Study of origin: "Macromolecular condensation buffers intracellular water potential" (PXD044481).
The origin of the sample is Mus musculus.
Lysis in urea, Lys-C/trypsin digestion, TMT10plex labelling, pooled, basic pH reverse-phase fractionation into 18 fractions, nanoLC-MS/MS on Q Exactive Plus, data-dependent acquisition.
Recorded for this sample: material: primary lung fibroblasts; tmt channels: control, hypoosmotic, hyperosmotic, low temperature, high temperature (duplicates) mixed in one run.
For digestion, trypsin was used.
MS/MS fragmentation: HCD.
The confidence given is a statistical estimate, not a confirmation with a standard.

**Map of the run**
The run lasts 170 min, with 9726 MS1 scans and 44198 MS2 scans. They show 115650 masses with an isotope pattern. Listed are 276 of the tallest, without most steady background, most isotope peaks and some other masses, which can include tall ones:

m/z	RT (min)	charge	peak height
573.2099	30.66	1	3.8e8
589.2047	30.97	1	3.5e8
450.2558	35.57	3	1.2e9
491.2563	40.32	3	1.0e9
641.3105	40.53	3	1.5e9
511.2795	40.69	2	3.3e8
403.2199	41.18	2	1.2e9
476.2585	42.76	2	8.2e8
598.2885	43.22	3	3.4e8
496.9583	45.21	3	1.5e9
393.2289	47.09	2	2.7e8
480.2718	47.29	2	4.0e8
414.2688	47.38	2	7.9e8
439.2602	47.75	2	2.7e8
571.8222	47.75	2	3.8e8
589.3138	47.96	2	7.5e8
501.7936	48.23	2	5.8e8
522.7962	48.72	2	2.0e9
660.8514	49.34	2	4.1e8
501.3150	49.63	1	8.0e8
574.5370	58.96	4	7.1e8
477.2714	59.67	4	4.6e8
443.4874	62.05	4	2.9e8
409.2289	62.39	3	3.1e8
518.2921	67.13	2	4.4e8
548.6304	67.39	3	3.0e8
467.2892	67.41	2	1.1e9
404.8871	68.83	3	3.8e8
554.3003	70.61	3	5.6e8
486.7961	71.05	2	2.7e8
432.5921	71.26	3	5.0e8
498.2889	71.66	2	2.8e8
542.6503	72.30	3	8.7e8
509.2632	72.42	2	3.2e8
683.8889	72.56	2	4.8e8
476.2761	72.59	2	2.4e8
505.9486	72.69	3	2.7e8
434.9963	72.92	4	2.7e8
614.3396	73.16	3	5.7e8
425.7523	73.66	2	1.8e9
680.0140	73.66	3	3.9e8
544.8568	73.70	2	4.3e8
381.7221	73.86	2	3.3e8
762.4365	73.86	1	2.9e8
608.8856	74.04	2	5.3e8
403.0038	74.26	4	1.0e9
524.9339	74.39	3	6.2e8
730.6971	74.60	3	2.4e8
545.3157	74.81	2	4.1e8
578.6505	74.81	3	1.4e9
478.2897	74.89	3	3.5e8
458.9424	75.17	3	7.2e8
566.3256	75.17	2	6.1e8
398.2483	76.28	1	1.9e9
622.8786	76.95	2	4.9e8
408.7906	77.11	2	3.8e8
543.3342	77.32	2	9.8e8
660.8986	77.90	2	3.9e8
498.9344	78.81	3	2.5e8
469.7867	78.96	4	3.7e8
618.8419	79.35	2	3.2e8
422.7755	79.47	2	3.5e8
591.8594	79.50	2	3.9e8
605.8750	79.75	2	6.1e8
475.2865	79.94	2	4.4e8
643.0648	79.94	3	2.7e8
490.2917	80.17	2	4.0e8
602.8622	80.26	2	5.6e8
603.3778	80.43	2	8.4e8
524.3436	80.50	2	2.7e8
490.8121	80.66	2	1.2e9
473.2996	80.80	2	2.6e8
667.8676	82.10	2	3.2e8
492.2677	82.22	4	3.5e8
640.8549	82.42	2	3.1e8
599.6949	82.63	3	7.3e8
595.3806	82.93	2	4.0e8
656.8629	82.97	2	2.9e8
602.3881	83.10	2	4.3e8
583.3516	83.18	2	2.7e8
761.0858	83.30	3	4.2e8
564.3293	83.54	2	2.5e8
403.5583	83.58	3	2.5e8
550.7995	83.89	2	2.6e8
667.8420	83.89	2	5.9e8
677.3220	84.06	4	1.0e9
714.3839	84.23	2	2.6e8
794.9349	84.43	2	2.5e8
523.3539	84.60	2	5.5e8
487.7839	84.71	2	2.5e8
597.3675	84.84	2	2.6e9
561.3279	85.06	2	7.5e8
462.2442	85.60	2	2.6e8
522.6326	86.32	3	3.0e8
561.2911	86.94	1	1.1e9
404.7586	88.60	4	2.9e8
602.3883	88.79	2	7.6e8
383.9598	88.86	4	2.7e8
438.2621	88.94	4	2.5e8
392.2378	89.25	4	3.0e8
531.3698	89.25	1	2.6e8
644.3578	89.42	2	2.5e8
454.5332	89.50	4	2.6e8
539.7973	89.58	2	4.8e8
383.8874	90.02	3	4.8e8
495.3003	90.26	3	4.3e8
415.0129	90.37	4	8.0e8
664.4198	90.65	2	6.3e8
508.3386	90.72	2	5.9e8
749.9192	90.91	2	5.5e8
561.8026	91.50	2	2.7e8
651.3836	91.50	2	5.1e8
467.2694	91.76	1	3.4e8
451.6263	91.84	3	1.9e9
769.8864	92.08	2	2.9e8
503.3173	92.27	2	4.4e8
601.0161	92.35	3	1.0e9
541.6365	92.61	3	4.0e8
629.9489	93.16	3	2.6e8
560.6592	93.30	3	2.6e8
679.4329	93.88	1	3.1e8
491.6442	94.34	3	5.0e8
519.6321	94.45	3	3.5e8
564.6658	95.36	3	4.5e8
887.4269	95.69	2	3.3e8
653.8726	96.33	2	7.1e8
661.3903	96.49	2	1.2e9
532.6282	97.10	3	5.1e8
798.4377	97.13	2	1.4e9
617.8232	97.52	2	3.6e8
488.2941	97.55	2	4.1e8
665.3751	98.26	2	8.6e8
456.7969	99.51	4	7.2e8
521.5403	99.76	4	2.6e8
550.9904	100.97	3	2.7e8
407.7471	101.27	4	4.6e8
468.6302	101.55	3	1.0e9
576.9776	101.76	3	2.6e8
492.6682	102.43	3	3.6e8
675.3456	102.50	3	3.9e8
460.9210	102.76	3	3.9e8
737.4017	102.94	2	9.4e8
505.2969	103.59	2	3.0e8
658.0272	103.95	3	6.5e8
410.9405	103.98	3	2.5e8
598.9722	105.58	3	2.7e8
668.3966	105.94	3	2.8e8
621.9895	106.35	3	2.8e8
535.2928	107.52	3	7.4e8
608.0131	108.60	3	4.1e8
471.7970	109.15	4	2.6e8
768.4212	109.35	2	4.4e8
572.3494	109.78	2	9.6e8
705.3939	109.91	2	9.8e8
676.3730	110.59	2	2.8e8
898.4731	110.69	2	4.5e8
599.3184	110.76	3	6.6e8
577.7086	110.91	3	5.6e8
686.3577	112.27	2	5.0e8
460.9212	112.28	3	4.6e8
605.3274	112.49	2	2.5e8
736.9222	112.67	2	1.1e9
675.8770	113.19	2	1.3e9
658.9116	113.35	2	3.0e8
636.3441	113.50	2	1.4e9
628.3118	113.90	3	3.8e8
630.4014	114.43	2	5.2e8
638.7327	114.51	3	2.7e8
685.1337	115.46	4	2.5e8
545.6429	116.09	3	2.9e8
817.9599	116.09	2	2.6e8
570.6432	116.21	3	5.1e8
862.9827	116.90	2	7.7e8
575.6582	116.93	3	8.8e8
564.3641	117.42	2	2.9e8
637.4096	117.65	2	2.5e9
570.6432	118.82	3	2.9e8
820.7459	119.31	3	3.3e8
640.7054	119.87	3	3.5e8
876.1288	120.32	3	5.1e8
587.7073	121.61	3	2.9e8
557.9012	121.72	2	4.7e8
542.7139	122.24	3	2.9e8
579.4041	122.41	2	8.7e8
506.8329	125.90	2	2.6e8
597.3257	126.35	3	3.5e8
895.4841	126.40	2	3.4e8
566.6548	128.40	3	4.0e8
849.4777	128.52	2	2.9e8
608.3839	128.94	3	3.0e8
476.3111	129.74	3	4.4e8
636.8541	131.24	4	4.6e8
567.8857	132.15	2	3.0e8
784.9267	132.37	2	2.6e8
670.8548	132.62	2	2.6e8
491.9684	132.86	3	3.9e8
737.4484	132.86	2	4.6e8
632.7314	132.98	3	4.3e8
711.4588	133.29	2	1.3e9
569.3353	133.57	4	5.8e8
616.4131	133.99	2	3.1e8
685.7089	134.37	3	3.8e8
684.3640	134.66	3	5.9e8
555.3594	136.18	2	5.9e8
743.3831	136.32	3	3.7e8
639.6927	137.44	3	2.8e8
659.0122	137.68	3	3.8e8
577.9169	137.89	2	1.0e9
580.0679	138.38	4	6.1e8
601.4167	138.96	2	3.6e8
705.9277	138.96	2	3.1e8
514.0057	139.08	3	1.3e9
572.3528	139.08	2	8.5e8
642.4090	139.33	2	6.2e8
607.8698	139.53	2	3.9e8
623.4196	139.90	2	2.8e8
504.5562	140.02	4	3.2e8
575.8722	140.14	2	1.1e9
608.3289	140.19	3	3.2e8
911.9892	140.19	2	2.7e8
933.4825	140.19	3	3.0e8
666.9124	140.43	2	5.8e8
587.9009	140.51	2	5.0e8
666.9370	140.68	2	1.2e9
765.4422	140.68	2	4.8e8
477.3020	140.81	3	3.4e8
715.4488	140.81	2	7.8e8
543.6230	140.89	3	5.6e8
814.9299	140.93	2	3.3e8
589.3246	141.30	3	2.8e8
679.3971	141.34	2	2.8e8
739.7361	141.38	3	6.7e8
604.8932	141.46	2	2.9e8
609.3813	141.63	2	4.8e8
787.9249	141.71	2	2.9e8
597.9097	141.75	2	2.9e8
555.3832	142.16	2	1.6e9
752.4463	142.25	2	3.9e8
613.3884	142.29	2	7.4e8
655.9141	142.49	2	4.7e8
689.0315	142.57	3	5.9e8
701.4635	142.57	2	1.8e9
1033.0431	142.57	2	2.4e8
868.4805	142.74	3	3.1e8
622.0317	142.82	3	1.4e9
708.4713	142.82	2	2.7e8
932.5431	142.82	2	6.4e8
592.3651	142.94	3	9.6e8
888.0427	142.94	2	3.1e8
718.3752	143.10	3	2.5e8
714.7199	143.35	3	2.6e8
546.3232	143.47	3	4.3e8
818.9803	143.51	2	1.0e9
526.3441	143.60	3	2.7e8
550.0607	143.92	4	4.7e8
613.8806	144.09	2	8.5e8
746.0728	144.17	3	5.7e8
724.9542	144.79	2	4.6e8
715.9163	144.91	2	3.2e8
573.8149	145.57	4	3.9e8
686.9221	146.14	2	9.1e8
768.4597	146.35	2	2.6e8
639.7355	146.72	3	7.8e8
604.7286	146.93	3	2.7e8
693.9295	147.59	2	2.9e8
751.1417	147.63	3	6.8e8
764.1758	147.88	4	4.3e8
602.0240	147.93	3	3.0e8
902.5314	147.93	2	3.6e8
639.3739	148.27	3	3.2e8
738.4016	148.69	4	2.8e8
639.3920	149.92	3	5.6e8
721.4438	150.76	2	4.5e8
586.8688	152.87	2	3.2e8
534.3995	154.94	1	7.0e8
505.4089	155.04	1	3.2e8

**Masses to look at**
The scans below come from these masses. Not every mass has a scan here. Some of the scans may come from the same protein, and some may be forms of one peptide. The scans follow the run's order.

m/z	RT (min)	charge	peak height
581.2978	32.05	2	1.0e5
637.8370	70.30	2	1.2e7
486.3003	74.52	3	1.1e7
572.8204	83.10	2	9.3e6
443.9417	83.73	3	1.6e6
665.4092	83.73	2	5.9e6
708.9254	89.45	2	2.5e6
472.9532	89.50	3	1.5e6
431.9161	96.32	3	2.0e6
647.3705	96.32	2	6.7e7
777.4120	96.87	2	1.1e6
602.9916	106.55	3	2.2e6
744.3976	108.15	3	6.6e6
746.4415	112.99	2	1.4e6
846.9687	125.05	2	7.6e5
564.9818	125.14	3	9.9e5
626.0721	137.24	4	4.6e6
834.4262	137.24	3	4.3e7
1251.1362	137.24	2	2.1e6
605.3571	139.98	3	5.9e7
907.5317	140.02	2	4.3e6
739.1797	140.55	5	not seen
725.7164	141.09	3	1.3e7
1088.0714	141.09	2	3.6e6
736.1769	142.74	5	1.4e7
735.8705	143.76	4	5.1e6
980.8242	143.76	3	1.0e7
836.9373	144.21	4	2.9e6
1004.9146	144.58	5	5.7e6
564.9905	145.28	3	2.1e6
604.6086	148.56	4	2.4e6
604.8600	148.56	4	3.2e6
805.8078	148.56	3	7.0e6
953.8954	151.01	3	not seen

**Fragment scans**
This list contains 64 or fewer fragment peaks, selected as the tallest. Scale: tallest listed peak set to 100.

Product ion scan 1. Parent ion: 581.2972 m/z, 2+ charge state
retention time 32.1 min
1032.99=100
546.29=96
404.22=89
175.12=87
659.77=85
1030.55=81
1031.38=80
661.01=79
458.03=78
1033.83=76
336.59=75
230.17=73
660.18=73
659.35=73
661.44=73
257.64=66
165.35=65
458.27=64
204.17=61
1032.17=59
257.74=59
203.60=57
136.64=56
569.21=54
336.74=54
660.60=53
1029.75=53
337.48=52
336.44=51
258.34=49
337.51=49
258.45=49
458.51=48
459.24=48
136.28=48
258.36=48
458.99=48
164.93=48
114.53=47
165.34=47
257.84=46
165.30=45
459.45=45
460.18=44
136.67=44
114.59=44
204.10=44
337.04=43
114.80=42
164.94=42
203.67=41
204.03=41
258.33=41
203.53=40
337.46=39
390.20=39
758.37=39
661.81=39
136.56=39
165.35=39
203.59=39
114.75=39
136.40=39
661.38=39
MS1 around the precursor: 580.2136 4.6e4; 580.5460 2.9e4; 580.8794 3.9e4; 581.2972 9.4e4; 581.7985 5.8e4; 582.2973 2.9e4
Fragment annotation: y1 at 175.12; y3 at 404.22; b1 at 390.20; b3 at 546.29; b5 at 758.37; intact tag at 230.17
Peptide matches: {"[+229.1629]-C[+57.0215]GVPDQTR": "85%", "none of these": "15%"}
Source protein: Matrix metalloproteinase-16 (Mmp16, Q9WTR0)

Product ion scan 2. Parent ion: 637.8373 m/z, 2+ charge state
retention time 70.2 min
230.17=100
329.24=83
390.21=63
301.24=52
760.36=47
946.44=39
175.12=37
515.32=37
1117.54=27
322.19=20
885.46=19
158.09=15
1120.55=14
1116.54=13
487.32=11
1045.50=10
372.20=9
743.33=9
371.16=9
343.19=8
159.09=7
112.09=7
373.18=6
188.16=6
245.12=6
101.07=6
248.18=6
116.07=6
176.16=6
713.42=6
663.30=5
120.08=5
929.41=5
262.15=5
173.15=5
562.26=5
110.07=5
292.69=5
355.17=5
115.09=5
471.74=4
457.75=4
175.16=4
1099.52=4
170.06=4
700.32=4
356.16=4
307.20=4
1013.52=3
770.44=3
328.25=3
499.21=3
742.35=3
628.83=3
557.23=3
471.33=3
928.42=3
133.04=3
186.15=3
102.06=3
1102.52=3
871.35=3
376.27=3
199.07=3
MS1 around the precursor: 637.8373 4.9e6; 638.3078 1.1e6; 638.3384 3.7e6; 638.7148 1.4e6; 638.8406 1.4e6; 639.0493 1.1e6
Fragment annotation: y1 at 175.12; y2 at 262.15; y3 at 390.21; y5 at 562.26; y6 at 663.30; y7 at 760.36; y8 at 946.44; b1 at 329.24; b2 at 515.32; b4 at 713.42; b5 at 770.44; b6 at 885.46; b7 at 1013.52; y1-NH3 at 158.09; y2-NH3 at 245.12; y3-H2O at 372.20; y3-NH3 at 373.18; y7-H2O at 742.35; y7-NH3 at 743.33; y8-H2O at 928.42; y8-NH3 at 929.41; a1 at 301.24; a2 at 487.32; parent-H2O++ at 628.83; int PTGD at 371.16; int PTGDQ at 499.21; Q immonium at 101.07; R-NH3 immonium at 112.09; W immonium at 159.09; intact tag at 230.17
Peptide matches: {"[+229.1629]-VWPTGDQSR": "99%"}
Source protein: Cytochrome P450 2S1 (Cyp2s1, Q9DBX6)

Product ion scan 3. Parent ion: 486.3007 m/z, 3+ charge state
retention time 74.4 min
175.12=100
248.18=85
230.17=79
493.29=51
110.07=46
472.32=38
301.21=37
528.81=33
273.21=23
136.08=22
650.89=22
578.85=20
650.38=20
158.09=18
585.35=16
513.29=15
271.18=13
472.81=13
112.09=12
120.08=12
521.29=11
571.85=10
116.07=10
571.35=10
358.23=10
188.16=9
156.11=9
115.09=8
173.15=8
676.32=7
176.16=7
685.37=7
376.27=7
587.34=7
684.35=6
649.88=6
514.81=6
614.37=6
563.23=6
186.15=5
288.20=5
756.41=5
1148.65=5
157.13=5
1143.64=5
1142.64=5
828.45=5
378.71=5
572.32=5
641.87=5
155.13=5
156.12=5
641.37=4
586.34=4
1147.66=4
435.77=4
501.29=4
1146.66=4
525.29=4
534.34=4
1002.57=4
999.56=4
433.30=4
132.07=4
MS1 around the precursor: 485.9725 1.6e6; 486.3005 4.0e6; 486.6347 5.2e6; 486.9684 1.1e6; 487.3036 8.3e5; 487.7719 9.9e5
Fragment annotation: y1 at 175.12; y2 at 288.20; y4 at 472.32; y6++ at 472.81; y8++ at 578.85; b1 at 301.21; b3 at 513.29; b4++ at 435.77; b5++ at 493.29; b6++ at 528.81; b7++ at 585.35; y1-NH3 at 158.09; y2-NH3 at 271.18; a1 at 273.21; int PDK[+229.1629]D at 685.37; int PDK[+229.1629]DA at 756.41; R-NH3 immonium at 112.09; intact tag at 230.17
Peptide matches: {"[+229.1629]-APDK[+229.1629]DAILR": "99%"}
Source protein: Ubiquitin-associated domain-containing protein 1 (Ubac1, Q8VDI7)

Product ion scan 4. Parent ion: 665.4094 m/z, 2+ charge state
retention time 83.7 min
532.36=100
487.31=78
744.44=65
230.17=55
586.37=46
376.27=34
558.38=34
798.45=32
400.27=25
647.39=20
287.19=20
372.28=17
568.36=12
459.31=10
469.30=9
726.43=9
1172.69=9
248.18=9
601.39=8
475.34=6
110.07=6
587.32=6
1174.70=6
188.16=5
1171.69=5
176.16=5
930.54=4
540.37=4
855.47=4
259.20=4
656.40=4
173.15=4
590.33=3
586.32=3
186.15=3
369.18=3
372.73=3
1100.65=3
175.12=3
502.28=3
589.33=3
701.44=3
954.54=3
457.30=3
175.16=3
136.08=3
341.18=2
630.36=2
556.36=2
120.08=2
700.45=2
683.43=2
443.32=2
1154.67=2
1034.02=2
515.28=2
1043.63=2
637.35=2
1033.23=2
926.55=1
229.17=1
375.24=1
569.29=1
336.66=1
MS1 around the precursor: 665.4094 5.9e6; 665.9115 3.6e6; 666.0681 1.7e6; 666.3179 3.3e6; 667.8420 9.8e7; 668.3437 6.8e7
Fragment annotation: y1 at 376.27; y2 at 475.34; y3 at 532.36; y4 at 647.39; y5 at 744.44; y5++ at 372.73; y7 at 930.54; y8 at 1043.63; b1 at 287.19; b2 at 400.27; b3 at 487.31; b4 at 586.37; b5 at 683.43; b6 at 798.45; b7 at 855.47; b8 at 954.54; y4-NH3 at 630.36; b3-H2O at 469.30; b4-H2O at 568.36; a1 at 259.20; a2 at 372.28; a3 at 459.31; a4 at 558.38; a8 at 926.55; parent-H2O++ at 656.40; int VPN[+0.9840]G at 369.18; intact tag at 230.17
Peptide matches: {"[+229.1629]-GLSVPN[+0.9840]GVK[+229.1629]": "99%"}
Source protein: Disabled homolog 2 (Dab2, P98078)

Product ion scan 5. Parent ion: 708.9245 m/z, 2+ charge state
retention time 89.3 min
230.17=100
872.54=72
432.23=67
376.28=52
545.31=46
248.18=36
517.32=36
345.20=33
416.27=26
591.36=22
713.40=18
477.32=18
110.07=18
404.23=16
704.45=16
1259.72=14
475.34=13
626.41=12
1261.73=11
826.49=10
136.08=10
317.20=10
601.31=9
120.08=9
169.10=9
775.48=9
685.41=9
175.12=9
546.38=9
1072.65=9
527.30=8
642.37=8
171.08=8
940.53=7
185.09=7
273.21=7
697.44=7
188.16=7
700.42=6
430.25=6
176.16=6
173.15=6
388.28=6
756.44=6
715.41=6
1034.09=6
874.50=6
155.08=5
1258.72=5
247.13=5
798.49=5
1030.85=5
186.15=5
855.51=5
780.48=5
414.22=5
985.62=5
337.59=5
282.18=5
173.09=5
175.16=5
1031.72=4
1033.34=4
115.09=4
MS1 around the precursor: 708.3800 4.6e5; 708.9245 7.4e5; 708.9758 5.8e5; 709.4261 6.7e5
Fragment annotation: y1 at 376.28; y2 at 477.32; y3 at 591.36; y4 at 704.45; y5 at 775.48; y6 at 872.54; y7 at 985.62; y8 at 1072.65; b1 at 345.20; b2 at 432.23; b3 at 545.31; b4 at 642.37; b5 at 713.40; b6 at 826.49; b7 at 940.53; y6-NH3 at 855.51; b2-H2O at 414.22; b3-H2O at 527.30; a1 at 317.20; a2 at 404.23; a3 at 517.32; a5 at 685.41; a6 at 798.49; parent-NH3++ at 700.42; int PA at 169.10; int LPA at 282.18; intact tag at 230.17
Peptide matches: {"[+229.1629]-DSLPALNTK[+229.1629]": "99%"}
Source protein: Diacylglycerol kinase delta (Dgkd, E9PUQ8)

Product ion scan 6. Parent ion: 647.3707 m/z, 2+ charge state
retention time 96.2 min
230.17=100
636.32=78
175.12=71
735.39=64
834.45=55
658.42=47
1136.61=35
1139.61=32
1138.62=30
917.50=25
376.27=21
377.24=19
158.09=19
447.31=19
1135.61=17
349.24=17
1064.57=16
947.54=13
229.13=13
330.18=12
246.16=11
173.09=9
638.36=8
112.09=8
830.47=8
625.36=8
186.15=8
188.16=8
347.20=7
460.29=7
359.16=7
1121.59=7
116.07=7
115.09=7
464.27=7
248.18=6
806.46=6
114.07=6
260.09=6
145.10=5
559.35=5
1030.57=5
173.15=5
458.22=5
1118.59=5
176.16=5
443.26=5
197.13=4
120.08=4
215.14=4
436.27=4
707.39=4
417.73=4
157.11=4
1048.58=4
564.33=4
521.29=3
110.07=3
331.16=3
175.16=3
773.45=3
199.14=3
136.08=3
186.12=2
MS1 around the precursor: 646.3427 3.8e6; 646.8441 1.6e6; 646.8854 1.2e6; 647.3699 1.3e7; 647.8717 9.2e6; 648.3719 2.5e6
Fragment annotation: y1 at 175.12; y2 at 246.16; y3 at 347.20; y4 at 460.29; y5 at 559.35; y6 at 658.42; y7 at 773.45; y8 at 830.47; y9 at 917.50; b1 at 377.24; b2 at 464.27; b3 at 521.29; b4 at 636.32; b5 at 735.39; b6 at 834.45; b7 at 947.54; b8 at 1048.58; y1-H2O at 157.11; y1-NH3 at 158.09; y2-NH3 at 229.13; y3-NH3 at 330.18; y4-NH3 at 443.26; b8-H2O at 1030.57; a1 at 349.24; a2 at 436.27; a5 at 707.39; a6 at 806.46; parent-H2O++ at 638.36; int TA-CO at 145.10; int TA at 173.09; int LT-H2O at 197.13; int VV at 199.14; int LT at 215.14; int SGD at 260.09; int SGDV at 359.16; R-NH3 immonium at 112.09; F immonium at 120.08; intact tag at 230.17
Peptide matches: {"[+229.1629]-FSGDVVLTAR": "99%"}
Source protein: Carbonyl reductase [NADPH] 3 (Cbr3, Q8K354)

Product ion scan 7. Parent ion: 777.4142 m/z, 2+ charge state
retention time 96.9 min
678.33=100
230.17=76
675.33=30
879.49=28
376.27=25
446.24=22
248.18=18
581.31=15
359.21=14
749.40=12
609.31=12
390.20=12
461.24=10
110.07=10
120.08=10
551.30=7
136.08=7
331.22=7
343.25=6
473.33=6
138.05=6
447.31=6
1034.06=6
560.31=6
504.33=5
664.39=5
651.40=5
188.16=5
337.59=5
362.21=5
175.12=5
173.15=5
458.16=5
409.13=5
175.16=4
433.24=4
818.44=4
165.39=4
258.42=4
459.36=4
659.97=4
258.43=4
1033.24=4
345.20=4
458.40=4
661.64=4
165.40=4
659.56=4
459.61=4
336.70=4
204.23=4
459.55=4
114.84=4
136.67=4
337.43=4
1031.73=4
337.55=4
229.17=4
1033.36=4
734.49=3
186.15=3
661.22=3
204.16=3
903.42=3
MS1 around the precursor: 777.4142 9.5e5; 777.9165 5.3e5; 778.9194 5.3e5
Fragment annotation: y1 at 376.27; y2 at 504.33; y3 at 651.40; y5 at 879.49; b1 at 390.20; b2 at 461.24; b3 at 560.31; b4 at 675.33; b6 at 903.42; a1 at 362.21; a2 at 433.24; F immonium at 120.08; intact tag at 230.17
Peptide matches: {"[+229.1629]-C[+57.0215]AVDPMFQK[+229.1629]": "99%"}
Source protein: Condensin complex subunit 2 (Ncaph, Q8C156)

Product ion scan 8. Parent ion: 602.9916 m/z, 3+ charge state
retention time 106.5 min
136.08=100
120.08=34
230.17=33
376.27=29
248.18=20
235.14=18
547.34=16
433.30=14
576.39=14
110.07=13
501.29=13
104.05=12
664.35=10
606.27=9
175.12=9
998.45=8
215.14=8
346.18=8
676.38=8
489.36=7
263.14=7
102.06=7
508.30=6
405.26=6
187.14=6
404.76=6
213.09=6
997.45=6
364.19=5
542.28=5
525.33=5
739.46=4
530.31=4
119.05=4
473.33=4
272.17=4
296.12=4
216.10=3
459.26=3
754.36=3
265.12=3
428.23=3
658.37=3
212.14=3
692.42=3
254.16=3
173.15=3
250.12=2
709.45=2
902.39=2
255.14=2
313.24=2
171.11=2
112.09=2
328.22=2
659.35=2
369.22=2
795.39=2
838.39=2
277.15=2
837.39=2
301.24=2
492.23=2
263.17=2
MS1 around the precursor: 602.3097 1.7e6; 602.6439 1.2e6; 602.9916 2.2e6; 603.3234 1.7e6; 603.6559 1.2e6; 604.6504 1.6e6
Fragment annotation: y1 at 175.12; y2 at 272.17; y4 at 525.33; y4++ at 263.17; y6 at 709.45; y7++ at 404.76; b3 at 501.29; b4 at 664.35; b5 at 795.39; b7 at 997.45; y2-H2O at 254.16; y2-NH3 at 255.14; y4-NH3 at 508.30; y6-NH3 at 692.42; a1 at 301.24; M immonium at 104.05; R-NH3 immonium at 112.09; Y immonium at 136.08; intact tag at 230.17; y7++ iso1 at 405.26; b7 iso1 at 998.45
Peptide matches: {"[+229.1629]-VGDYMSDVALPRPR with an M+2 precursor": "99%"}
Source protein: Gamma-tubulin complex component 6 (Tubgcp6, G5E8P0)

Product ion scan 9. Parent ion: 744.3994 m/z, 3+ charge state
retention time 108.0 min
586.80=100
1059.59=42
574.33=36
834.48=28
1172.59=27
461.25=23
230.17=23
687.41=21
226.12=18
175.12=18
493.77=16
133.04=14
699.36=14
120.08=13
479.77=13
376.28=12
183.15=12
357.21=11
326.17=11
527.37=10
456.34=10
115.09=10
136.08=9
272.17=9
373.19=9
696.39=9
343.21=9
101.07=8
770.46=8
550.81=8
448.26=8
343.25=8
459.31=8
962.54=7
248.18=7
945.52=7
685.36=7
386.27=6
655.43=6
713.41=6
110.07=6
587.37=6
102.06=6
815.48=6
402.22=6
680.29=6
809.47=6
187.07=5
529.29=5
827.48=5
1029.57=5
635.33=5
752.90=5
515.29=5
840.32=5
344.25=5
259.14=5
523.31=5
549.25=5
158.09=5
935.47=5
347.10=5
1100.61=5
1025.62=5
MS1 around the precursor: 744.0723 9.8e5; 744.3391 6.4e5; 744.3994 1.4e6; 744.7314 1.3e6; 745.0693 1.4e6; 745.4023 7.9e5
Fragment annotation: y1 at 175.12; y5 at 461.25; y6 at 574.33; y7 at 687.41; y8 at 834.48; y9 at 962.54; y10 at 1059.59; b1 at 386.27; b4 at 713.41; b4++ at 357.21; b6++ at 493.77; b7++ at 529.29; b8 at 1172.59; b8++ at 586.80; b9++ at 635.33; b10++ at 699.36; y1-NH3 at 158.09; y2-NH3 at 259.14; y9-NH3 at 945.52; b4-NH3 at 696.39; b5-NH3 at 809.47; int AD at 187.07; int PQ at 226.12; int C[+57.0215]AD at 347.10; int PQF at 373.19; Q immonium at 101.07; E immonium at 102.06; F immonium at 120.08; C(cam) immonium at 133.04; intact tag at 230.17
Peptide matches: {"[+229.1629]-RPTEIC[+57.0215]ADPQFIIGGATR": "99%"}
Source protein: Calpain-2 catalytic subunit (Capn2, O08529)

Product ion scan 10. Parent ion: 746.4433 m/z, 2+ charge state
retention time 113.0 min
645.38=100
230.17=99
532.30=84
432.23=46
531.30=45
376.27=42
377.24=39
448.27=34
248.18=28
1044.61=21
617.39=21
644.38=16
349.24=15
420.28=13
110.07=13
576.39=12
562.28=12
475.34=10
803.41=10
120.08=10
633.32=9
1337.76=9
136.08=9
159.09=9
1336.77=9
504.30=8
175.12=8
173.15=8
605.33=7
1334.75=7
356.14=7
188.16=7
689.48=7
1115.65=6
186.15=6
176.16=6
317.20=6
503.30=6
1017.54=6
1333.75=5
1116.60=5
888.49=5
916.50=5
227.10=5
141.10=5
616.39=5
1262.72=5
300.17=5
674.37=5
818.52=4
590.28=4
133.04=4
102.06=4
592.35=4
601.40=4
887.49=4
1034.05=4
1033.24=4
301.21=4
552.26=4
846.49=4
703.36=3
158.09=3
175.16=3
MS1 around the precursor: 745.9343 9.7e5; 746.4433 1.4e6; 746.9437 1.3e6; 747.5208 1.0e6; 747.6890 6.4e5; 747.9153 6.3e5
Fragment annotation: y1 at 376.27; y3 at 592.35; y5 at 818.52; y7 at 1044.61; y8 at 1115.65; b1 at 377.24; b2 at 448.27; b4 at 674.37; b8 at 1116.60; a1 at 349.24; a2 at 420.28; E immonium at 102.06; F immonium at 120.08; intact tag at 230.17
Peptide matches: {"[+229.1629]-FAPELLESK[+229.1629]": "95%"}
Source protein: DNA replication complex GINS protein SLD5 (Gins4, Q99LZ3)

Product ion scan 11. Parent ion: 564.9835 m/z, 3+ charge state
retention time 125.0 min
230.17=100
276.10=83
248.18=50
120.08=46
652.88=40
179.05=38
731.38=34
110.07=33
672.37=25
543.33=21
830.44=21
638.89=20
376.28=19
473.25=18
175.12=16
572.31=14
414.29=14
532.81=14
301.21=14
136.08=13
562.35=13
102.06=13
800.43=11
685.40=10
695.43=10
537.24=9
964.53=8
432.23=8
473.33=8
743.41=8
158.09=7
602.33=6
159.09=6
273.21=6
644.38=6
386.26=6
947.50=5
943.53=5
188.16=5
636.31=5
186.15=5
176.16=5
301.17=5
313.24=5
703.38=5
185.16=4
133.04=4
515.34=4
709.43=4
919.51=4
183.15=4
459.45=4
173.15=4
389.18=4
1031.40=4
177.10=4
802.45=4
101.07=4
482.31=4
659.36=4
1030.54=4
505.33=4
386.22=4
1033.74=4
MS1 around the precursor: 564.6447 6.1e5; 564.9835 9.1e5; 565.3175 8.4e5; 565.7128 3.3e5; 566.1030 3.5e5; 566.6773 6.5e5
Fragment annotation: y1 at 179.05; y2 at 276.10; y3 at 389.18; b1 at 301.21; b2 at 414.29; b3 at 543.33; b4 at 672.37; b5 at 743.41; b6 at 800.43; b7 at 947.50; b8++ at 652.88; b9++ at 709.43; a1 at 273.21; a3 at 515.34; a4 at 644.38; a7 at 919.51; int GFK[+229.1629] at 562.35; E immonium at 102.06; F immonium at 120.08; C(cam) immonium at 133.04; intact tag at 230.17
Peptide matches: {"[+229.1629]-ALEEAGFK[+229.1629]LPC[+57.0215]": "99%"}
Source protein: Calpain-2 catalytic subunit (Capn2, O08529)

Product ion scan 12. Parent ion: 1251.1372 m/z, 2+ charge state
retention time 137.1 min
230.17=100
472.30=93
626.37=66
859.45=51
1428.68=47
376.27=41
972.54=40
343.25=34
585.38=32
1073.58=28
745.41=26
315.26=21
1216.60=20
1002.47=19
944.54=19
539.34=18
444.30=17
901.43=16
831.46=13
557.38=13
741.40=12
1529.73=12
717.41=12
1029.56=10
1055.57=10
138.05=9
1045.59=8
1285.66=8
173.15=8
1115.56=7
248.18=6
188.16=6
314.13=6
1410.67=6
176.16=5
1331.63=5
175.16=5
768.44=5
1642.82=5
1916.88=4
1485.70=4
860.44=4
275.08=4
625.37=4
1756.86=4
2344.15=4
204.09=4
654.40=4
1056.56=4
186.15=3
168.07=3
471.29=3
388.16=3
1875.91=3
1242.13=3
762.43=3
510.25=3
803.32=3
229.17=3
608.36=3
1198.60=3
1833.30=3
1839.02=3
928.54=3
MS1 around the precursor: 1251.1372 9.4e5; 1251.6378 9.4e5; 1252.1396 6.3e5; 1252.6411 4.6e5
Fragment annotation: y1 at 376.27; y2 at 539.34; y3 at 626.37; y4 at 741.40; y5 at 901.43; y6 at 1002.47; y7 at 1115.56; y8 at 1216.60; y9 at 1331.63; y10 at 1428.68; y11 at 1529.73; y12 at 1642.82; y13 at 1756.86; y14 at 1916.88; b1 at 343.25; b2 at 472.30; b3 at 585.38; b4 at 745.41; b5 at 859.45; b6 at 972.54; b7 at 1073.58; b9 at 1285.66; b14 at 1875.91; y3-H2O at 608.36; y8-H2O at 1198.60; y10-H2O at 1410.67; b7-H2O at 1055.57; b7-NH3 at 1056.56; a1 at 315.26; a2 at 444.30; a3 at 557.38; a4 at 717.41; a5 at 831.46; a6 at 944.54; a7 at 1045.59; parent-H2O++ at 1242.13; int C[+57.0215]N at 275.08; int TPD at 314.13; int IC[+57.0215]N at 388.16; intact tag at 230.17
Peptide matches: {"[+229.1629]-LEIC[+57.0215]NLTPDTLTC[+57.0215]DSYK[+229.1629]": "99%"}
Source protein: Calpain-2 catalytic subunit (Capn2, O08529)

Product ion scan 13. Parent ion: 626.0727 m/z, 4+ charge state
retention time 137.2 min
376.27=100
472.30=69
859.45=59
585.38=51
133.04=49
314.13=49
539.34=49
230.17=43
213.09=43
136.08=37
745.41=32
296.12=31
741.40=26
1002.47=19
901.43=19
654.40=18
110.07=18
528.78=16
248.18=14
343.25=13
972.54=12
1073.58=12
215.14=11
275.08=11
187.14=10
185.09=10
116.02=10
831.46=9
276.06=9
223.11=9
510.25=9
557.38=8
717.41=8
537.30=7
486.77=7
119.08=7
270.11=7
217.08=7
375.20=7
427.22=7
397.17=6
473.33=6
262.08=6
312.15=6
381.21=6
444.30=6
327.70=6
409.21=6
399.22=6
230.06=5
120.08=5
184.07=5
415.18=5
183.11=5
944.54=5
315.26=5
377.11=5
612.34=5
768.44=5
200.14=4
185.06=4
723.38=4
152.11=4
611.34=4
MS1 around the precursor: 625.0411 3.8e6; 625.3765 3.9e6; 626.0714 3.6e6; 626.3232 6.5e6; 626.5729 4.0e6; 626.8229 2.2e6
The same neutral mass as scan 12, at another charge and at about the same time. Recurring here: scan 12's b5, b6, b7, y1, y2, y4, y5 and y6.
Fragment annotation: y1 at 376.27; y2 at 539.34; y4 at 741.40; y5 at 901.43; y6 at 1002.47; b1 at 343.25; b2 at 472.30; b3 at 585.38; b4 at 745.41; b5 at 859.45; b6 at 972.54; b7 at 1073.58; y4-H2O at 723.38; a1 at 315.26; a2 at 444.30; a3 at 557.38; a4 at 717.41; a5 at 831.46; a6 at 944.54; int PD-CO at 185.09; int LT-CO at 187.14; int PD at 213.09; int LT at 215.14; int DT at 217.08; int TC[+57.0215] at 262.08; int C[+57.0215]N at 275.08; int C[+57.0215]D at 276.06; int TPD-H2O at 296.12; int TPD at 314.13; int TC[+57.0215]D at 377.11; int TPDT at 415.18; int LTPD at 427.22; C(cam) immonium at 133.04; Y immonium at 136.08; intact tag at 230.17
Peptide matches: {"[+229.1629]-LEIC[+57.0215]NLTPDTLTC[+57.0215]DSYK[+229.1629]": "99%"}
Source protein: Calpain-2 catalytic subunit (Capn2, O08529)

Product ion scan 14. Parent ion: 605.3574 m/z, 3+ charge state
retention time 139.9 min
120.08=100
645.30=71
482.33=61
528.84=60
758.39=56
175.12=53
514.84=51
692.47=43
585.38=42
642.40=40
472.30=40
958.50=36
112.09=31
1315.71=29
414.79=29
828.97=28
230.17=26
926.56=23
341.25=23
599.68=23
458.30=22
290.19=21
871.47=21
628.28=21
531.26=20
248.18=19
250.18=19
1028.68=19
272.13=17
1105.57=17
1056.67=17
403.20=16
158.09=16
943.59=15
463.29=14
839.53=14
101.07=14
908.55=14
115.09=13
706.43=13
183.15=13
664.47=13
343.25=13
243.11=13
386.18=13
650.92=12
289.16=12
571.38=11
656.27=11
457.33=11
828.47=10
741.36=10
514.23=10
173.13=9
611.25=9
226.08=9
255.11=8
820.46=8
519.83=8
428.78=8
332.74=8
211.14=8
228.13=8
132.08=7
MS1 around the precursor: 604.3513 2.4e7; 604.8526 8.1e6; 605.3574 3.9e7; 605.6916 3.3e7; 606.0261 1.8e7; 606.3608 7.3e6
Fragment annotation: y1 at 175.12; y2 at 289.16; y3 at 403.20; y4 at 531.26; y5 at 645.30; y6 at 758.39; y7 at 871.47; y8 at 958.50; y9 at 1105.57; y11 at 1315.71; b1 at 343.25; b2++ at 250.18; b5++ at 428.78; b6 at 943.59; b6++ at 472.30; b7 at 1056.67; b7++ at 528.84; b8++ at 585.38; b9++ at 642.40; b10++ at 706.43; y1-NH3 at 158.09; y2-NH3 at 272.13; y3-NH3 at 386.18; y4-NH3 at 514.23; y5-NH3 at 628.28; y6-NH3 at 741.36; b2-NH3 at 482.33; b3-NH3++ at 290.19; b4-NH3 at 692.47; b5-NH3 at 839.53; b6-NH3 at 926.56; b6-H2O++ at 463.29; b7-H2O++ at 519.83; a7 at 1028.68; parent-NH3+++ at 599.68; int PL-CO at 183.15; int PL at 211.14; int LN at 228.13; int NQ at 243.11; Q immonium at 101.07; R-NH3 immonium at 112.09; F immonium at 120.08; intact tag at 230.17
Peptide matches: {"[+229.1629]-LRPLFSLLNQNNR": "99%"}
Source protein: 26S proteasome non-ATPase regulatory subunit 5 (Psmd5, Q8BJY1)

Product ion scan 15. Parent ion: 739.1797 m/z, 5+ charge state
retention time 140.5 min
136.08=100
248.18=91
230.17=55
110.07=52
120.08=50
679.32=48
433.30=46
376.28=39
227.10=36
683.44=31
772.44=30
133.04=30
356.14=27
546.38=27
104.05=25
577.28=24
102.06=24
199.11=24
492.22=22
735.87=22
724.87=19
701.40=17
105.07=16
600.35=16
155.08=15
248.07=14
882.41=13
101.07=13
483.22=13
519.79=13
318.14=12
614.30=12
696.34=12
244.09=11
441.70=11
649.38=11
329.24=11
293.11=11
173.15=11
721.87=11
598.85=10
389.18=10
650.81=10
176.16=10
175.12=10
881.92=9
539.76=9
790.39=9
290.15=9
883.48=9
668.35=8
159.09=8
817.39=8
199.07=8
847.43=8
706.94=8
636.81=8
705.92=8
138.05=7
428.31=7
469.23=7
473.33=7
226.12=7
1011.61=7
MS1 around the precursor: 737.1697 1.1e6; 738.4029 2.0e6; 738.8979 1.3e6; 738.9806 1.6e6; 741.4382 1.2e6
Fragment annotation: y1 at 376.28; y2 at 433.30; y3 at 546.38; y4 at 683.44; y7 at 1011.61; y9++ at 598.85; y10++ at 649.38; y14++ at 883.48; b4-CH4SO at 614.30; int PEE at 356.14; int PEEL at 469.23; Q immonium at 101.07; E immonium at 102.06; M immonium at 104.05; H immonium at 110.07; F immonium at 120.08; Y immonium at 136.08; intact tag at 230.17
Peptide matches: {"[+229.1629]-M[+15.9949]GEDMHTIGFGIYEVPEELTGQTNIHLGK[+229.1629] with an M+1 precursor": "55%", "[+229.1629]-MGEDM[+15.9949]HTIGFGIYEVPEELTGQTNIHLGK[+229.1629] with an M+1 precursor": "35%"}
Too few site-determining ions to place the modification firmly.
Source protein: Calpain-2 catalytic subunit (Capn2, O08529)

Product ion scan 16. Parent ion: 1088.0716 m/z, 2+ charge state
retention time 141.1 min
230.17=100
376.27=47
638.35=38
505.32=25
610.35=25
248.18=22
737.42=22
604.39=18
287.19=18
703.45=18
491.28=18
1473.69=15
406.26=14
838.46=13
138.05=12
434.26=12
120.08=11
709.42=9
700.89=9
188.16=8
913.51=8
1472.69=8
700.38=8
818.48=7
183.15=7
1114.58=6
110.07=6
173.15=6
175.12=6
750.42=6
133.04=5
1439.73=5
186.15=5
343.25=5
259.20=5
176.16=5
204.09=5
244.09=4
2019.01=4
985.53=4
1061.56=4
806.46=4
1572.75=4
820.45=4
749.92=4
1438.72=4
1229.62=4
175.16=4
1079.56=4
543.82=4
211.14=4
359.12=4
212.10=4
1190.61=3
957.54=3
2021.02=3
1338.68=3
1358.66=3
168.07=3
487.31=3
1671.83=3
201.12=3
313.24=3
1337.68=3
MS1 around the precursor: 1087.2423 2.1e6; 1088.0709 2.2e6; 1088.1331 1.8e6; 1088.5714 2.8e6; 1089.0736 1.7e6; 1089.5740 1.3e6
Fragment annotation: y1 at 376.27; y2 at 505.32; y3 at 604.39; y4 at 703.45; y5 at 818.48; y7 at 1061.56; y8 at 1190.61; y9 at 1337.68; y10 at 1438.72; b1 at 287.19; b2 at 434.26; b3 at 491.28; b4 at 638.35; b5 at 737.42; b6 at 838.46; b7 at 985.53; b8 at 1114.58; b11 at 1472.69; y2-H2O at 487.31; b6-H2O at 820.45; a1 at 259.20; a2 at 406.26; a4 at 610.35; a5 at 709.42; a7 at 957.54; parent-NH3++ at 1079.56; int VT at 201.12; int EN at 244.09; int NED at 359.12; F immonium at 120.08; intact tag at 230.17; y9 iso1 at 1338.68; y10 iso1 at 1439.73
Peptide matches: {"[+229.1629]-GFGFVTFENEDVVEK[+229.1629]": "99%"}
Source protein: RNA-binding protein Musashi homolog 2 (Msi2, Q920Q6)

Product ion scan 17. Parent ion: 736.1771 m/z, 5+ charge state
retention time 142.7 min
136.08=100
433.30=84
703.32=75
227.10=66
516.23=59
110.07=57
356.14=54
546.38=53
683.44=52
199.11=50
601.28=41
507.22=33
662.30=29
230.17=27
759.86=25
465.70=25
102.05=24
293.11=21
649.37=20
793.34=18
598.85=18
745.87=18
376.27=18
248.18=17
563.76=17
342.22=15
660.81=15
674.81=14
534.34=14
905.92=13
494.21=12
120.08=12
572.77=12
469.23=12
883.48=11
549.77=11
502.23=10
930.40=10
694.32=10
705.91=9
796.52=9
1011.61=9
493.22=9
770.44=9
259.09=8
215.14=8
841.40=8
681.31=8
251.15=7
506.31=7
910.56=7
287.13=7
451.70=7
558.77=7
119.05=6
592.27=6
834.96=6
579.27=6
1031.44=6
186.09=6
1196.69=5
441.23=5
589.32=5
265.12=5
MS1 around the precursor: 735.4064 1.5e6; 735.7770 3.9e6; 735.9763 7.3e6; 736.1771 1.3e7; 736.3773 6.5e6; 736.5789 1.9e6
Fragment annotation: y1 at 376.27; y2 at 433.30; y3 at 546.38; y4 at 683.44; y4++ at 342.22; y5 at 796.52; y6 at 910.56; y7 at 1011.61; y7++ at 506.31; y9 at 1196.69; y9++ at 598.85; y10++ at 649.37; y11++ at 705.91; y12++ at 770.44; y13++ at 834.96; y14++ at 883.48; y14+++ at 589.32; b4 at 662.30; b5 at 793.34; b6 at 930.40; b6++ at 465.70; b7 at 1031.44; b7++ at 516.23; b8++ at 572.77; b9++ at 601.28; b10++ at 674.81; b11++ at 703.32; b12++ at 759.86; b13++ at 841.40; b14++ at 905.92; b7-H2O++ at 507.22; b8-H2O++ at 563.76; b9-H2O++ at 592.27; b11-H2O++ at 694.32; int GQ at 186.09; int PE-CO at 199.11; int TI at 215.14; int PE at 227.10; int IH at 251.15; int EE at 259.09; int YE-CO at 265.12; int TGQ at 287.13; int YE at 293.11; int PEE at 356.14; int PEEL at 469.23; E immonium at 102.05; H immonium at 110.07; F immonium at 120.08; Y immonium at 136.08; intact tag at 230.17
Peptide matches: {"[+229.1629]-MGEDMHTIGFGIYEVPEELTGQTNIHLGK[+229.1629] with an M+2 precursor": "99%"}
Source protein: Calpain-2 catalytic subunit (Capn2, O08529)

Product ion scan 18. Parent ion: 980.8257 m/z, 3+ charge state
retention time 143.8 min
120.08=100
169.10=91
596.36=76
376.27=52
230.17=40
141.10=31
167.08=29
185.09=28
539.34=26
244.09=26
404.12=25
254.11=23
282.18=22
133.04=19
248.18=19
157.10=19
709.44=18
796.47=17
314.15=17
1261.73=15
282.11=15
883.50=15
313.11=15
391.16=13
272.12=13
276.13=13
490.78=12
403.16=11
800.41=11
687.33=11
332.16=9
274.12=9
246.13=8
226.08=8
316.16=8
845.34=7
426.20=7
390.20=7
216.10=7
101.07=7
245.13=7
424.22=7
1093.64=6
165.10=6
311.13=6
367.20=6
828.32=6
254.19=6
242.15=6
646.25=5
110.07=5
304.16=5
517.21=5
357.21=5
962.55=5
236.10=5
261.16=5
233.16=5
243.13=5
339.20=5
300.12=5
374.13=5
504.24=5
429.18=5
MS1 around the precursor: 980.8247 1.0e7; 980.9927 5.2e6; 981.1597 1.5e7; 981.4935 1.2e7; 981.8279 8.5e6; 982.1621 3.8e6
Fragment annotation: y1 at 376.27; y2 at 539.34; y3 at 596.36; y4 at 709.44; y5 at 796.47; y6 at 883.50; y7++ at 490.78; y8 at 1093.64; y10 at 1261.73; b2 at 244.09; b3 at 404.12; b4 at 517.21; b5 at 646.25; b8 at 845.34; y7-H2O at 962.55; b2-H2O at 226.08; b8-NH3 at 828.32; a2 at 216.10; int PA-CO at 141.10; int PS-CO at 157.10; int PS-H2O at 167.08; int PA at 169.10; int PS at 185.09; int LF-CO at 233.16; int GAL at 242.15; int LE at 243.13; int FP at 245.13; int C[+57.0215]L-CO at 246.13; int PSS-H2O at 254.11; int LF at 261.16; int PSS at 272.12; int C[+57.0215]L at 274.12; int FQ at 276.13; int DPS-H2O at 282.11; int PAL at 282.18; int DPS at 300.12; int PSF-H2O at 314.15; int FPA at 316.16; int PSF at 332.16; int FQD at 391.16; int EC[+57.0215]L at 403.16; int LFQD at 504.24; Q immonium at 101.07; F immonium at 120.08; C(cam) immonium at 133.04; intact tag at 230.17
Peptide matches: {"NEC[+57.0215]LEAGALFQDPSFPALPSSLGYK[+229.1629]": "99%"}
Source protein: Calpain-2 catalytic subunit (Capn2, O08529)

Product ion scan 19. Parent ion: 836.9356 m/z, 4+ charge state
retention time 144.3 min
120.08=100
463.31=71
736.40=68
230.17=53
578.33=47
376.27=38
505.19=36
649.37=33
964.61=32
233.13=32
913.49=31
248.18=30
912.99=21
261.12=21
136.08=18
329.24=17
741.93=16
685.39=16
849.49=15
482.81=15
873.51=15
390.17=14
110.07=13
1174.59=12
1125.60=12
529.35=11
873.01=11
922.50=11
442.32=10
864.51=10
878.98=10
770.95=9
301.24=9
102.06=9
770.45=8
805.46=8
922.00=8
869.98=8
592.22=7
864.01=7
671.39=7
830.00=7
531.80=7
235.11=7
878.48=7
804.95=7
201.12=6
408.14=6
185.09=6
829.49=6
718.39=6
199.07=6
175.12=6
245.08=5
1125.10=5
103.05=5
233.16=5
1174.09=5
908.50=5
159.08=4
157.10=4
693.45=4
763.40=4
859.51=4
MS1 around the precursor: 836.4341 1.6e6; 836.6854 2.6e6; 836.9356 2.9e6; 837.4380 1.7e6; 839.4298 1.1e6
Fragment annotation: none made
Peptide matches: unknown

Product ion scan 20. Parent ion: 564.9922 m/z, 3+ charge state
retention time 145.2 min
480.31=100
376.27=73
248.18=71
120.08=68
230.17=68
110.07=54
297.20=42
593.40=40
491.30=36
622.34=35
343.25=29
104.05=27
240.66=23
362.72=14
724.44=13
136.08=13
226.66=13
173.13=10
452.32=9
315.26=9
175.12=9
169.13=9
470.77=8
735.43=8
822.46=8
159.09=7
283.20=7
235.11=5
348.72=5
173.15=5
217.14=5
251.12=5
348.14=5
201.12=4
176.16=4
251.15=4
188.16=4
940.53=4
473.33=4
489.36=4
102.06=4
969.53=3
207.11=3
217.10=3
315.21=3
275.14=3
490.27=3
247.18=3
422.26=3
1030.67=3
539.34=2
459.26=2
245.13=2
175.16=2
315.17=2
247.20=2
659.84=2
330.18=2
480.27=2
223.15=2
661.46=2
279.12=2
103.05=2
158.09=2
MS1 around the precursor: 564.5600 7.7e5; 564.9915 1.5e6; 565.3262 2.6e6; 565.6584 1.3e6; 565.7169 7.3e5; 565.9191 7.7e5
Fragment annotation: y1 at 376.27; y2 at 491.30; y3 at 622.34; y4 at 735.43; y5 at 822.46; y6 at 969.53; b1 at 343.25; b2 at 480.31; b2++ at 240.66; b3 at 593.40; b3++ at 297.20; b4 at 724.44; b4++ at 362.72; b6-H2O at 940.53; b6-H2O++ at 470.77; a1 at 315.26; a2 at 452.32; int SL-CO at 173.13; int SL at 201.12; int FS-CO at 207.11; int FS-H2O at 217.10; int LM-CO at 217.14; int HL-CO at 223.15; int FS at 235.11; int LM at 245.13; int MF-CO at 251.12; int HL at 251.15; int MF at 279.12; M immonium at 104.05; H immonium at 110.07; F immonium at 120.08; intact tag at 230.17
Peptide matches: {"[+229.1629]-LHLMFSLMDK[+229.1629]": "99%"}
Source protein: Cullin-5 (Cul5, Q9D5V5)

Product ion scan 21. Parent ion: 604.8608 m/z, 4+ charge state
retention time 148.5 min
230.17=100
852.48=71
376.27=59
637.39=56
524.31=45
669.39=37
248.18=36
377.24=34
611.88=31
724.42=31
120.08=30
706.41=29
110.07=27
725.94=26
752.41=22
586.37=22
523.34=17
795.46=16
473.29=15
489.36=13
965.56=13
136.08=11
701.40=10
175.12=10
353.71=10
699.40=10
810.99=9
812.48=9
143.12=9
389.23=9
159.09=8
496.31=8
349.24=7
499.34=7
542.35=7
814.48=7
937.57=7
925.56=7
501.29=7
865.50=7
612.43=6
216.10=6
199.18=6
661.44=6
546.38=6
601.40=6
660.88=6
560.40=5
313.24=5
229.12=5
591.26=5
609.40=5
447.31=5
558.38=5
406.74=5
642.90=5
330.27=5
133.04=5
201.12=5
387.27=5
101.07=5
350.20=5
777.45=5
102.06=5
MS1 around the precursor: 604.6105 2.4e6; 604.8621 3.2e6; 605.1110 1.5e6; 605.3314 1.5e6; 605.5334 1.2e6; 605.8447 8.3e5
Fragment annotation: y1 at 376.27; y2 at 523.34; y4 at 752.41; y5 at 865.50; y6++ at 611.88; y7++ at 669.39; y8++ at 725.94; y10++ at 810.99; b1 at 377.24; b2 at 524.31; b3 at 637.39; b4 at 724.42; b5 at 795.46; b6 at 852.48; b7 at 965.56; y7-NH3++ at 660.88; b4-H2O at 706.41; b5-H2O at 777.45; a1 at 349.24; a2 at 496.31; a3 at 609.40; a7 at 937.57; int LS at 201.12; int SAG at 216.10; int ID at 229.12; int DK[+229.1629] at 473.29; int IDK[+229.1629] at 586.37; int DK[+229.1629]ID at 701.40; F immonium at 120.08; intact tag at 230.17
Peptide matches: {"[+229.1629]-FFLSAGLIDK[+229.1629]IDNFK[+229.1629] with an M+1 precursor": "99%"}
Source protein: Transmembrane protein 43 (Tmem43, Q9DBS1)

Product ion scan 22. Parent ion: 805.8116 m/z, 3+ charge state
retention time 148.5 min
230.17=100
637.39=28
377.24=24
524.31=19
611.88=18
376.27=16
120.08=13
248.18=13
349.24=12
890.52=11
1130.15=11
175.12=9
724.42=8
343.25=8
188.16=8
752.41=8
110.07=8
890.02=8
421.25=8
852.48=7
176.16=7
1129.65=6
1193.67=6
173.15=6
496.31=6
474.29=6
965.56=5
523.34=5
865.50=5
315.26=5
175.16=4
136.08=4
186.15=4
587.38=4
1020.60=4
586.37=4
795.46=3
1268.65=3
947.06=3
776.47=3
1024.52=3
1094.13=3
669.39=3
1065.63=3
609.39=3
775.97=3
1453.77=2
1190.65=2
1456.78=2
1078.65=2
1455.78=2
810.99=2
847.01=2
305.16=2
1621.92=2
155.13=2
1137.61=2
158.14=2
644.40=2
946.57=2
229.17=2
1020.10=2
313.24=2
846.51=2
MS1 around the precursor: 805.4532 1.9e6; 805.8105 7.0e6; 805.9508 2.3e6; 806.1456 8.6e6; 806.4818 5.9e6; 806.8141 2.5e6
Fragment annotation: y1 at 376.27; y2 at 523.34; y4 at 752.41; y5 at 865.50; y6++ at 611.88; y7++ at 669.39; y10++ at 810.99; y11++ at 846.51; y13++ at 946.57; y14++ at 1020.10; b1 at 377.24; b2 at 524.31; b3 at 637.39; b4 at 724.42; b5 at 795.46; b6 at 852.48; b7 at 965.56; b8 at 1078.65; b9 at 1193.67; b10++ at 775.97; b12++ at 890.02; a1 at 349.24; a2 at 496.31; a3 at 609.39; int IDK[+229.1629] at 586.37; F immonium at 120.08; intact tag at 230.17; b10++ iso1 at 776.47; y11++ iso1 at 847.01; b12++ iso1 at 890.52; y14++ iso1 at 1020.60
Peptide matches: {"[+229.1629]-FFLSAGLIDK[+229.1629]IDNFK[+229.1629]": "99%"}
Source protein: Transmembrane protein 43 (Tmem43, Q9DBS1)

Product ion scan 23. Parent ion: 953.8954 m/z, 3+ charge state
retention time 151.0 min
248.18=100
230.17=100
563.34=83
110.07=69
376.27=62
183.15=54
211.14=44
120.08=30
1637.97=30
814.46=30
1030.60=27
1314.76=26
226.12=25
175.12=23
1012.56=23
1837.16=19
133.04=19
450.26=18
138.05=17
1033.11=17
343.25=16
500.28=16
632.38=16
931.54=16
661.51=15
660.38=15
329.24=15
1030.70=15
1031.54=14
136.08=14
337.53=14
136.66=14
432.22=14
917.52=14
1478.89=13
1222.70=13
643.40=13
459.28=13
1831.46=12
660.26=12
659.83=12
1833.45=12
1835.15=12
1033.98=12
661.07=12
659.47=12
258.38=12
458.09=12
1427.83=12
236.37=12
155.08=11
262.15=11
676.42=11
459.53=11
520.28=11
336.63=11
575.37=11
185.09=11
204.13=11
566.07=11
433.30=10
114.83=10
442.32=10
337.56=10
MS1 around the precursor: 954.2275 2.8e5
Fragment annotation: y5 at 520.28; y8 at 917.52; y9 at 1030.60; y12 at 1314.76; y13 at 1427.83; y15 at 1637.97; b2 at 450.26; b3 at 563.34; b4 at 660.38; b6 at 814.46; b8 at 1012.56; b10 at 1222.70; int PGA at 226.12; Y immonium at 136.08; intact tag at 230.17
Peptide matches: {"[+229.1629]-GYLPPGPTPLPLLGNLLQLRPGALY": "90%"}
Source protein: Cytochrome P450 2S1 (Cyp2s1, Q9DBX6)

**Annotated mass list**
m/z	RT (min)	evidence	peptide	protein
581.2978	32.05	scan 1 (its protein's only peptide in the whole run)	[+229.1629]-C[+57.0215]GVPDQTR	Mmp16 (rests on one peptide)
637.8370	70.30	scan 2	[+229.1629]-VWPTGDQSR	Cyp2s1
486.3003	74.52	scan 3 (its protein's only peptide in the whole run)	[+229.1629]-APDK[+229.1629]DAILR	Ubac1 (rests on one peptide)
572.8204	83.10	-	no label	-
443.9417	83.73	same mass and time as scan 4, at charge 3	[+229.1629]-GLSVPN[+0.9840]GVK[+229.1629]	Dab2
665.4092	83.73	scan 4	[+229.1629]-GLSVPN[+0.9840]GVK[+229.1629]	Dab2
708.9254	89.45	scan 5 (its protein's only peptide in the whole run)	[+229.1629]-DSLPALNTK[+229.1629]	Dgkd (rests on one peptide)
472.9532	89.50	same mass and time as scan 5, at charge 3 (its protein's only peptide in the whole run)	[+229.1629]-DSLPALNTK[+229.1629]	Dgkd (rests on one peptide)
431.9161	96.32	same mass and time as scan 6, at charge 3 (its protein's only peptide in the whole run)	[+229.1629]-FSGDVVLTAR	Cbr3 (rests on one peptide)
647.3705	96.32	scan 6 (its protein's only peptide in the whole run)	[+229.1629]-FSGDVVLTAR	Cbr3 (rests on one peptide)
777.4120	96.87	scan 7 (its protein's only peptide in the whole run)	[+229.1629]-C[+57.0215]AVDPMFQK[+229.1629]	Ncaph (rests on one peptide)
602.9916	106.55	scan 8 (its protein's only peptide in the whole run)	[+229.1629]-VGDYMSDVALPRPR with an M+2 precursor	Tubgcp6 (rests on one peptide)
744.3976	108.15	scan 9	[+229.1629]-RPTEIC[+57.0215]ADPQFIIGGATR	Capn2
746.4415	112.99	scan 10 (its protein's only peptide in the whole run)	[+229.1629]-FAPELLESK[+229.1629]	Gins4 (rests on one peptide)
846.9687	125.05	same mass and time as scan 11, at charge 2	[+229.1629]-ALEEAGFK[+229.1629]LPC[+57.0215]	Capn2
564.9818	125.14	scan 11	[+229.1629]-ALEEAGFK[+229.1629]LPC[+57.0215]	Capn2
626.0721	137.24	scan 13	[+229.1629]-LEIC[+57.0215]NLTPDTLTC[+57.0215]DSYK[+229.1629]	Capn2
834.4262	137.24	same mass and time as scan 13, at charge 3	[+229.1629]-LEIC[+57.0215]NLTPDTLTC[+57.0215]DSYK[+229.1629]	Capn2
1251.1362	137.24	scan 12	[+229.1629]-LEIC[+57.0215]NLTPDTLTC[+57.0215]DSYK[+229.1629]	Capn2
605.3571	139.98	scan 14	[+229.1629]-LRPLFSLLNQNNR	Psmd5
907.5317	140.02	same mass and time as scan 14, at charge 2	[+229.1629]-LRPLFSLLNQNNR	Psmd5
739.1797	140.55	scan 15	[+229.1629]-M[+15.9949]GEDMHTIGFGIYEVPEELTGQTNIHLGK[+229.1629] with an M+1 precursor (site uncertain)	Capn2
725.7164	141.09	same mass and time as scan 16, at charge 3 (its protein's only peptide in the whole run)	[+229.1629]-GFGFVTFENEDVVEK[+229.1629]	Msi2 (rests on one peptide)
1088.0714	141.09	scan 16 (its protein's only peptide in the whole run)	[+229.1629]-GFGFVTFENEDVVEK[+229.1629]	Msi2 (rests on one peptide)
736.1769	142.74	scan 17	[+229.1629]-MGEDMHTIGFGIYEVPEELTGQTNIHLGK[+229.1629] with an M+2 precursor	Capn2
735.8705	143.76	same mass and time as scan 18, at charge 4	NEC[+57.0215]LEAGALFQDPSFPALPSSLGYK[+229.1629]	Capn2
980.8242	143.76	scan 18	NEC[+57.0215]LEAGALFQDPSFPALPSSLGYK[+229.1629]	Capn2
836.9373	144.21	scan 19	no label	-
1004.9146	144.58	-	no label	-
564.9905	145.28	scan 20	[+229.1629]-LHLMFSLMDK[+229.1629]	Cul5
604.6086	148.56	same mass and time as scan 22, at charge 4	[+229.1629]-FFLSAGLIDK[+229.1629]IDNFK[+229.1629]	Tmem43
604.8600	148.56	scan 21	[+229.1629]-FFLSAGLIDK[+229.1629]IDNFK[+229.1629] with an M+1 precursor	Tmem43
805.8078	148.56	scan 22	[+229.1629]-FFLSAGLIDK[+229.1629]IDNFK[+229.1629]	Tmem43
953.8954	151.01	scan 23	[+229.1629]-GYLPPGPTPLPLLGNLLQLRPGALY	Cyp2s1

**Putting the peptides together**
- Scans 2 and 23: 2 peptides of Cytochrome P450 2S1 (Cyp2s1, Q9DBX6). These scans cover residues 31-55 and 493-501 of its 501 residues.
- Scans 9, 11, 12, 13, 15, 17 and 18: 5 peptides of Calpain-2 catalytic subunit (Capn2, O08529). These scans cover residues 37-61, 77-94, 338-354, 422-450 and 630-640 of its 700 residues.